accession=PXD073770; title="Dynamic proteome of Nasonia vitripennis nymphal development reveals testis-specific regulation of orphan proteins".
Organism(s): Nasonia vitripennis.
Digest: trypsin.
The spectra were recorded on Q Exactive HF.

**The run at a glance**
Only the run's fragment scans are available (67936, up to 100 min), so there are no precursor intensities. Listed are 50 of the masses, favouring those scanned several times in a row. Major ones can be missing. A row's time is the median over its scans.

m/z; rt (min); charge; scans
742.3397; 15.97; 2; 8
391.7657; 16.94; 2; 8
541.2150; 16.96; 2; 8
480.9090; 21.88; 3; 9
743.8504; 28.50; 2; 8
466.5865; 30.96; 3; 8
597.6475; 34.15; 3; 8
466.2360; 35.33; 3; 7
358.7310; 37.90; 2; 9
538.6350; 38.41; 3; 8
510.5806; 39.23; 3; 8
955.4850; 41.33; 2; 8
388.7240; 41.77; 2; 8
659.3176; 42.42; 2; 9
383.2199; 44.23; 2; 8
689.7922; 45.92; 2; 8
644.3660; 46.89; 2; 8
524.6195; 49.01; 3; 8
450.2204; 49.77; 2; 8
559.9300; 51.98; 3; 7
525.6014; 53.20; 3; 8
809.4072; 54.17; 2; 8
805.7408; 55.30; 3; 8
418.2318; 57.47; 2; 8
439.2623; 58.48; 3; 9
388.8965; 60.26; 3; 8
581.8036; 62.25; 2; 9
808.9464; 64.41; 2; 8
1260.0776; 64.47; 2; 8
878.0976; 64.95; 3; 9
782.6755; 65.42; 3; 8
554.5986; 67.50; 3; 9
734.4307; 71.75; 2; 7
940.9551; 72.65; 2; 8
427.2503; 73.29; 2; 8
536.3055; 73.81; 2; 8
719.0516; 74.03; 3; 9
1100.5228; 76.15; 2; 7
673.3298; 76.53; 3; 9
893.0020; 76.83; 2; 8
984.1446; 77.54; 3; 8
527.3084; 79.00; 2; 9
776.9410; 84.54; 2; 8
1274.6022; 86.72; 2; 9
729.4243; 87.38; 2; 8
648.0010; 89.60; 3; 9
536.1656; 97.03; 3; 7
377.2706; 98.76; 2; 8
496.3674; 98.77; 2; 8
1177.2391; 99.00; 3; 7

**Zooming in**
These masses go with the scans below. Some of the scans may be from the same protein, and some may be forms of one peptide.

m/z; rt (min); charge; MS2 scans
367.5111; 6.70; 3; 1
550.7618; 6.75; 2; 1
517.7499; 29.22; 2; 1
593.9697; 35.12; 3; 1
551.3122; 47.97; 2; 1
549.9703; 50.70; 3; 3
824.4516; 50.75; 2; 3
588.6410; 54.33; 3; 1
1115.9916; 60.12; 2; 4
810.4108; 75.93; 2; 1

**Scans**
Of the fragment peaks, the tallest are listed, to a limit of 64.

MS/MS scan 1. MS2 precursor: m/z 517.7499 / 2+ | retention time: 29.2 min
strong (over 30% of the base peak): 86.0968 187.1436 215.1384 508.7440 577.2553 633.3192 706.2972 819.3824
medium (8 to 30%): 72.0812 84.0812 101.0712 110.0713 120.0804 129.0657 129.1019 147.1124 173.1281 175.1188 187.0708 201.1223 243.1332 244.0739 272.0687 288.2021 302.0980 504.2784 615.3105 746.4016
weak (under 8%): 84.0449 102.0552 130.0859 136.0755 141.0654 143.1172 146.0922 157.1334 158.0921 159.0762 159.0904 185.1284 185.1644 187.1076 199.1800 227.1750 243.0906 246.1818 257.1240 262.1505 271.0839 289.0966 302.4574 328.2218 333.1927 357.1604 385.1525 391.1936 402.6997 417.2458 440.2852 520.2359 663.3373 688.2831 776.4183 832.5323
Rank 1: QC[+57.0215]IESEIR (0.99)
Protein: vesicle-fusing ATPase (A0A7M7G6V3)
Assigned peaks:
m/z 86.10: Imm-L/I
m/z 508.74: precursor-H2O^2+
m/z 633.32: y5
m/z 504.28: y4
m/z 288.20: y2
m/z 175.12: y1
m/z 272.07: b2-NH3
m/z 746.40: y6
m/z 101.07: a1
m/z 615.31: y5-H2O
m/z 84.04: Imm-E-H2O
m/z 271.08: b2-H2O
m/z 289.10: b2
m/z 385.15: b3-NH3
m/z 158.09: y1-NH3
m/z 417.25: y3
m/z 102.06: Imm-E
Likely co-fragmented peptide: TLLEGEESR/2 at m/z 517.26, with b2 215.14, y2 262.15, b3 328.22, y3 391.19, y4 520.24, y5 577.26, y6 706.30, y7 819.38

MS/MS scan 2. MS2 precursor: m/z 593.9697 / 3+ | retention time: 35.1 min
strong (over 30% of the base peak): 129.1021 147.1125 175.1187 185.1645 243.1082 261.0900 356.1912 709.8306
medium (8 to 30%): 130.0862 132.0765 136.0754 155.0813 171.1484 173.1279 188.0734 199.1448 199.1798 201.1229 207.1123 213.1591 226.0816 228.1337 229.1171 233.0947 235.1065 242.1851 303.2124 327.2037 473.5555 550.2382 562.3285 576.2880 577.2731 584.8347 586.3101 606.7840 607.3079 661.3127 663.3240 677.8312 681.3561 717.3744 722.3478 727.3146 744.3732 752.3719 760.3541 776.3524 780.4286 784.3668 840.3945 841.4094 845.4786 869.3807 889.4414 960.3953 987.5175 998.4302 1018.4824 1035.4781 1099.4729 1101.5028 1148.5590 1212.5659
Rank 1: VINQILTEM[+15.9949]DGM[+15.9949]GAKK (0.99)
Protein: vesicle-fusing ATPase (A0A7M7G6V3)
Assigned peaks:
m/z 185.16: a2
m/z 129.10: y1-H2O
m/z 356.19: int. INQ
m/z 147.11: y1
m/z 784.37: y14^2+
m/z 213.16: b2
m/z 1099.47: y10
m/z 1212.57: y11
m/z 130.09: y1-NH3
m/z 752.37: y14-CH4SO^2+
m/z 1035.48: y10-CH4SO
m/z 1148.56: y11-CH4SO
m/z 606.78: y11^2+
m/z 663.32: y12^2+
m/z 722.35: y7
m/z 550.24: y10^2+
m/z 869.38: y8
m/z 327.20: b3
m/z 998.43: y9

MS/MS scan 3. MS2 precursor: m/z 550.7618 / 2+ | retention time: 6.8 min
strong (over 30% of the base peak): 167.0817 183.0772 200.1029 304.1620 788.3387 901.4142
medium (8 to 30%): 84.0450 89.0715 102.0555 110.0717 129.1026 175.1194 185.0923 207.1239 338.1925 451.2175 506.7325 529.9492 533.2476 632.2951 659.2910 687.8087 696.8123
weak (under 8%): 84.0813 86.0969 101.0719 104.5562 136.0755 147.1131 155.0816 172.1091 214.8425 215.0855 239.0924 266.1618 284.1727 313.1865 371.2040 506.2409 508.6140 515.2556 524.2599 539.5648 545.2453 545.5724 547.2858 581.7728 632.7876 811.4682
Rank 1: AQIEC[+57.0215]QSHK (0.99)
Protein: Proteasome subunit alpha type (100116414, A0A7M7LJ13)
Assigned peaks:
m/z 200.10: b2
m/z 901.41: y7
m/z 788.34: y6
m/z 183.08: b2-NH3
m/z 129.10: y1-H2O
m/z 506.73: y8-NH3^2+
m/z 659.29: y5
m/z 451.22: y7^2+
m/z 110.07: Imm-H
m/z 102.06: Imm-E
m/z 84.05: Imm-E-H2O
m/z 84.08: Imm-K-NH3
m/z 371.20: y3
m/z 147.11: y1
m/z 101.07: Imm-Q
m/z 284.17: y2
m/z 86.10: Imm-L/I
m/z 313.19: b3
m/z 506.24: y8-H2O^2+
m/z 266.16: y2-H2O
m/z 172.11: a2

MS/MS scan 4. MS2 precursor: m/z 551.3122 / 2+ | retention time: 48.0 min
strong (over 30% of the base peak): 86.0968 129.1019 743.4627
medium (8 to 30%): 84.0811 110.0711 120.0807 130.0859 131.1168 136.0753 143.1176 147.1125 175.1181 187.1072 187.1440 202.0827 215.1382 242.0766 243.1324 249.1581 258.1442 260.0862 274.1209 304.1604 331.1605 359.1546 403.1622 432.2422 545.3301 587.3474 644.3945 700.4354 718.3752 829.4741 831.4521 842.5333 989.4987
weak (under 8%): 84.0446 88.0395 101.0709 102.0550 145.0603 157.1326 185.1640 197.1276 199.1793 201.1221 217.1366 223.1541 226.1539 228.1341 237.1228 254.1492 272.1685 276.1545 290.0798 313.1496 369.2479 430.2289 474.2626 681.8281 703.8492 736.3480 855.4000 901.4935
Rank 1: GSDVVVLGVEK (0.99)
Protein: Proteasome subunit alpha type (100116414, A0A7M7LJ13)
Assigned peaks:
m/z 86.10: Imm-L/I
m/z 743.46: y7
m/z 129.10: y1-H2O
m/z 260.09: b3
m/z 644.39: y6
m/z 242.08: b3-H2O
m/z 545.33: y5
m/z 147.11: y1
m/z 432.24: y4
m/z 331.16: a4
m/z 84.08: Imm-K-NH3
m/z 359.15: b4
m/z 258.14: y2-H2O
m/z 842.53: y8
m/z 130.09: y1-NH3
m/z 84.04: Imm-E-H2O
m/z 276.15: y2
m/z 145.06: b2
m/z 88.04: Imm-D
m/z 102.06: Imm-E
m/z 369.25: int. VVLG
Likely co-fragmented peptide: IC[+57.0215]ELLTTPR/2 at m/z 551.80, with y1 175.12, y2 272.17, b2 274.12, b3 403.16, y4 474.26, y5 587.35, y6 700.44, y7 829.47, y8 989.50

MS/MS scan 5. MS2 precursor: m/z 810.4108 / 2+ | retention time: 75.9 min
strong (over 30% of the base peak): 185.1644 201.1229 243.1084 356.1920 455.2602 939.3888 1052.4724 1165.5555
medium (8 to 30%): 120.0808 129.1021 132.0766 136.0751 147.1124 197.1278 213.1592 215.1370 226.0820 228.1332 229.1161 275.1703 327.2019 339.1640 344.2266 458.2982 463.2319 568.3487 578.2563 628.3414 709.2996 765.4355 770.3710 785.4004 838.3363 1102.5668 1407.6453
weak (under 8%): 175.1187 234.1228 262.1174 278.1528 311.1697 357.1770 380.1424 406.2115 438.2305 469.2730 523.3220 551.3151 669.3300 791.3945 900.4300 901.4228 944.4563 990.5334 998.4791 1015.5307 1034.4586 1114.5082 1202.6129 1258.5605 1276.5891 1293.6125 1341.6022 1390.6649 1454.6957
Relative to scan 2, the neutral mass is about 160.08 Da lighter. The peaks in common include that scan's b2, b3 and y1. Shifted by that mass: scan 2's y8 to 709.30 (y7 here), y9 to 838.34 (y8 here), y10 to 939.39 (y9 here), y11 to 1052.47 (y10 here).
Rank 1: VINQILTEMDGMGAK (0.99)
Protein: vesicle-fusing ATPase (A0A7M7G6V3)
Assigned peaks:
m/z 1052.47: y10
m/z 939.39: y9
m/z 243.11: int. NQ
m/z 185.16: a2
m/z 201.12: y2-NH3
m/z 1165.56: y11
m/z 356.19: int. INQ
m/z 455.26: b4
m/z 463.23: y5
m/z 213.16: b2
m/z 838.34: y8
m/z 709.30: y7
m/z 327.20: b3
m/z 1407.65: y13
m/z 147.11: y1
m/z 568.35: b5
m/z 129.10: y1-H2O
m/z 275.17: y3
m/z 197.13: int. LT-H2O
m/z 578.26: y6
m/z 215.14: int. LT
m/z 228.13: int. IN
m/z 469.27: int. INQI
m/z 551.32: b5-NH3
m/z 1293.61: y12
m/z 1034.46: y10-H2O
m/z 1276.59: y12-NH3
m/z 438.23: b4-NH3
m/z 406.21: y4

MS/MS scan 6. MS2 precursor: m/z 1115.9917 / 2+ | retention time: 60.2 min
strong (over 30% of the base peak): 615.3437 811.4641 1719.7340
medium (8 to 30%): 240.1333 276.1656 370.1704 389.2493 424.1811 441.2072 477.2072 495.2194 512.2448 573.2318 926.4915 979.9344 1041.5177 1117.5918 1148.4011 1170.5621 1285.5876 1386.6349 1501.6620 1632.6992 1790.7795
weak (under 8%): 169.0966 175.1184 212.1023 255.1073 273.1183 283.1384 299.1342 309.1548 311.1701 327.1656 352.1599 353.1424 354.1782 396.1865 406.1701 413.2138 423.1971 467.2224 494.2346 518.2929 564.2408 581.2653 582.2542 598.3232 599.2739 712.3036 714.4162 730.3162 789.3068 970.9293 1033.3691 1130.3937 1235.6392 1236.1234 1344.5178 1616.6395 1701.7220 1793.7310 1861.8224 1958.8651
Rank 1: ASNPAASMDTDEDDPVPEITR (0.99)
Protein: vesicle-fusing ATPase (A0A7M7G6V3)
Assigned peaks:
m/z 615.34: y5
m/z 811.46: y7
m/z 1719.73: y15
m/z 1501.66: y13
m/z 979.93: y18^2+
m/z 1790.78: y16
m/z 1632.70: y14
m/z 1386.63: y12
m/z 926.49: y8
m/z 240.13: int. PAA
m/z 1285.59: y11
m/z 441.21: b5
m/z 512.24: b6
m/z 1170.56: y10
m/z 276.17: y2
m/z 389.25: y3
m/z 424.18: b5-NH3
m/z 495.22: b6-NH3
m/z 1041.52: y9
m/z 573.23: int. PAASMD
m/z 370.17: b4
m/z 494.23: b6-H2O
m/z 423.20: b5-H2O
m/z 175.12: y1
m/z 273.12: b3
m/z 169.10: int. PA
m/z 599.27: b7
m/z 970.93: y18-H2O^2+
m/z 1958.87: y18
m/z 581.27: b7-H2O
m/z 327.17: int. PAAS
m/z 1861.82: y17
m/z 582.25: b7-NH3
m/z 212.10: int. NP
m/z 352.16: b4-H2O
m/z 299.13: int. SNP
m/z 413.21: a5
m/z 283.14: int. NPA
m/z 1701.72: y15-H2O
m/z 712.30: b8-H2O
m/z 518.29: y4
m/z 730.32: b8
m/z 353.14: b4-NH3
m/z 598.32: y5-NH3
m/z 354.18: int. NPAA
m/z 255.11: b3-H2O
m/z 714.42: y6
m/z 1616.64: b16

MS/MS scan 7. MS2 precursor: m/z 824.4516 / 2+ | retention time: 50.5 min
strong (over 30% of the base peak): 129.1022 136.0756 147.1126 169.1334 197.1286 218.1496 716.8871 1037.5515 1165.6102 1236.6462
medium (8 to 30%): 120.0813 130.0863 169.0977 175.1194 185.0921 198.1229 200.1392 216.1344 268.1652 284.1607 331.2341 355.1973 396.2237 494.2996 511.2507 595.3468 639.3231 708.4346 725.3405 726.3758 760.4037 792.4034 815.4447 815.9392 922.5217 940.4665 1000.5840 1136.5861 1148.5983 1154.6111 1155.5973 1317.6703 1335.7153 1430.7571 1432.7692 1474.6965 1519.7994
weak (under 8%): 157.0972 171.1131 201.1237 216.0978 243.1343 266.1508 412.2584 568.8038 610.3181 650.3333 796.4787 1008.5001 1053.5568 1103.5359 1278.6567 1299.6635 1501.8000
Rank 1: KSPVAQDVDLTYIAK (0.99)
Protein: vesicle-fusing ATPase (A0A7M7G6V3)
Assigned peaks:
m/z 129.10: y1-H2O
m/z 716.89: y13^2+
m/z 1236.65: y11
m/z 218.15: y2
m/z 169.13: int. PV-CO
m/z 136.08: Imm-Y
m/z 147.11: y1
m/z 1165.61: y10
m/z 197.13: int. PV
m/z 1037.55: y9
m/z 1432.77: y13
m/z 760.40: y14^2+
m/z 331.23: y3
m/z 1317.67: b12
m/z 268.17: int. PVA
m/z 708.43: y6
m/z 922.52: y8
m/z 1154.61: b11
m/z 815.94: precursor-NH3^2+
m/z 130.09: y1-NH3
m/z 216.13: b2
m/z 284.16: int. SPV
m/z 595.35: y5
m/z 940.47: b9
m/z 815.44: precursor-H2O^2+
m/z 1136.59: b11-H2O
m/z 494.30: y4
m/z 1519.80: y14
m/z 200.14: y2-H2O
m/z 1430.76: b13
m/z 185.09: int. SP
m/z 1335.72: y12
m/z 396.22: int. PVAQ
m/z 726.38: b7
m/z 355.20: int. SPVA
m/z 511.25: int. PVAQD
m/z 198.12: b2-H2O
m/z 157.10: int. SP-CO
m/z 610.32: y11-NH3^2+
m/z 1299.66: b12-H2O
m/z 171.11: int. VA
m/z 1053.56: b10
m/z 1501.80: b14
m/z 201.12: y2-NH3
m/z 412.26: b4
m/z 266.15: int. SPV-H2O
m/z 568.80: b11-H2O^2+
m/z 650.33: b12-H2O^2+

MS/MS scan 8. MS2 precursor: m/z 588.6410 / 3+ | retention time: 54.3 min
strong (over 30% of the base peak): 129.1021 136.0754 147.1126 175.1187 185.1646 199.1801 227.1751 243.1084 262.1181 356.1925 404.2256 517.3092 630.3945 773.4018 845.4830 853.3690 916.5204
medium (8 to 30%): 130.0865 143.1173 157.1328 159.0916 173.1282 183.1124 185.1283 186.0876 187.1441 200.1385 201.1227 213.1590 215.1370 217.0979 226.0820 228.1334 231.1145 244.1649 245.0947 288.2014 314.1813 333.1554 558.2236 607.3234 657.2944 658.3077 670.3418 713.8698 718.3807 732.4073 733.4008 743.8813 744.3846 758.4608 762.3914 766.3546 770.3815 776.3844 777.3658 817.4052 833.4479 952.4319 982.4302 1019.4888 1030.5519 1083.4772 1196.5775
Relative to scan 2, the neutral mass is about 15.99 Da lighter. The peaks in common include that scan's b2 and y1. Shifted by that mass, divided by the ion's charge: that scan's y9 to 982.43, y10 to 1083.48, y11 to 1196.58, y14^2+ to 776.38.
Rank 1: VINQILTEMDGM[+15.9949]GAKK (0.85)
Protein: vesicle-fusing ATPase (A0A7M7G6V3)
Assigned peaks:
m/z 129.10: y1-H2O
m/z 185.16: a2
m/z 147.11: y1
m/z 1083.48: y10
m/z 776.38: y14^2+
m/z 130.09: y1-NH3
m/z 1196.58: y11
m/z 213.16: b2
m/z 982.43: y9
m/z 607.32: y6

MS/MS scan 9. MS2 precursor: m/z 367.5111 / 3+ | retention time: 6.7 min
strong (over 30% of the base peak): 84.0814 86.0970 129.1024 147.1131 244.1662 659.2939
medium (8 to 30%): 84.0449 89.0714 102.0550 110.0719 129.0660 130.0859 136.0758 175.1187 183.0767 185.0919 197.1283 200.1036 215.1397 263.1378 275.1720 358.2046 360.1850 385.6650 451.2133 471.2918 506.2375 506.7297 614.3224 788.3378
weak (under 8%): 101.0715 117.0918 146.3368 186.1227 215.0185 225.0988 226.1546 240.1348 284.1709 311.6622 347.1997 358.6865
The same neutral mass as scan 3, at another charge and at about the same time. Shared peaks include scan 3's b2, y1, y2, y5, y6 and y7^2+.
Rank 1: AQIEC[+57.0215]QSHK (0.99)
Protein: Proteasome subunit alpha type (100116414, A0A7M7LJ13)
Assigned peaks:
m/z 129.10: y1-H2O
m/z 84.08: Imm-K-NH3
m/z 86.10: Imm-L/I
m/z 147.11: y1
m/z 659.29: y5
m/z 183.08: b2-NH3
m/z 110.07: Imm-H
m/z 130.09: y1-NH3
m/z 788.34: y6
m/z 84.04: Imm-E-H2O
m/z 102.06: Imm-E
m/z 506.73: y8-NH3^2+
m/z 451.21: y7^2+
m/z 200.10: b2
m/z 385.67: y6-H2O^2+
m/z 506.24: y8-H2O^2+
m/z 284.17: y2
m/z 101.07: Imm-Q

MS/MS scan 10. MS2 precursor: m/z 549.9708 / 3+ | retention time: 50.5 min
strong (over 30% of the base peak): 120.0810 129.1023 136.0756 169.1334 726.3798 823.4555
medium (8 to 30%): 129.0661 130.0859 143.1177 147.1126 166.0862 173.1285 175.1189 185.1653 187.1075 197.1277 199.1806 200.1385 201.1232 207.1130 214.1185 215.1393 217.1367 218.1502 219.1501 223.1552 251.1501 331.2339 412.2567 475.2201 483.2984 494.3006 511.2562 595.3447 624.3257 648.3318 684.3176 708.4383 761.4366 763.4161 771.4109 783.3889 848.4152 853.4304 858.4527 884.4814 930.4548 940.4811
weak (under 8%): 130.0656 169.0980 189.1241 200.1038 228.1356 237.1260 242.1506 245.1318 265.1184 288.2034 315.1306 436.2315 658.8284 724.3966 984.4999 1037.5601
The same neutral mass as scan 7, in a different charge state and at about the same time. Shared peaks include that scan's b9, y1, y2, y3, y4, y5, y6 and y9.
Rank 1: KSPVAQDVDLTYIAK (0.99)
Protein: vesicle-fusing ATPase (A0A7M7G6V3)
Assigned peaks:
m/z 129.10: y1-H2O
m/z 726.38: b7
m/z 823.46: y7
m/z 136.08: Imm-Y
m/z 147.11: y1
m/z 201.12: y2-NH3
m/z 595.34: y5
m/z 412.26: b4
m/z 130.09: y1-NH3
m/z 708.44: y6
m/z 218.15: y2
m/z 200.14: y2-H2O
m/z 331.23: y3
m/z 483.30: b5
m/z 494.30: y4
m/z 511.26: int. PVAQD
m/z 940.48: b9
m/z 242.15: b5^2+
m/z 315.13: int. AQD
m/z 1037.56: y9

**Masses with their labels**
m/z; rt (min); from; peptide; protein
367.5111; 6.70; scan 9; AQIEC[+57.0215]QSHK; Proteasome subunit alpha type (A0A7M7LJ13)
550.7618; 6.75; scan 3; AQIEC[+57.0215]QSHK; Proteasome subunit alpha type (A0A7M7LJ13)
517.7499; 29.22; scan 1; QC[+57.0215]IESEIR; vesicle-fusing ATPase (A0A7M7G6V3)
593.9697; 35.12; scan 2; VINQILTEM[+15.9949]DGM[+15.9949]GAKK; vesicle-fusing ATPase (A0A7M7G6V3)
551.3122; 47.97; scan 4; GSDVVVLGVEK; Proteasome subunit alpha type (A0A7M7LJ13)
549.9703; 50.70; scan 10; KSPVAQDVDLTYIAK; vesicle-fusing ATPase (A0A7M7G6V3)
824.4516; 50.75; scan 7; KSPVAQDVDLTYIAK; vesicle-fusing ATPase (A0A7M7G6V3)
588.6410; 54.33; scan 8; VINQILTEMDGM[+15.9949]GAKK; vesicle-fusing ATPase (A0A7M7G6V3)
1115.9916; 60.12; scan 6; ASNPAASMDTDEDDPVPEITR; vesicle-fusing ATPase (A0A7M7G6V3)
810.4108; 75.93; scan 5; VINQILTEMDGMGAK; vesicle-fusing ATPase (A0A7M7G6V3)

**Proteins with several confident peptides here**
- Scans 1, 2, 5, 6, 7, 8 and 10: 5 peptides of vesicle-fusing ATPase (A0A7M7G6V3). These scans cover residues 598-613, 661-675, 699-706 and 712-732 of its 801 residues.
- Scans 3, 4 and 9: 2 peptides of Proteasome subunit alpha type (100116414, A0A7M7LJ13). These scans cover residues 38-48 and 88-96 of its 248 residues.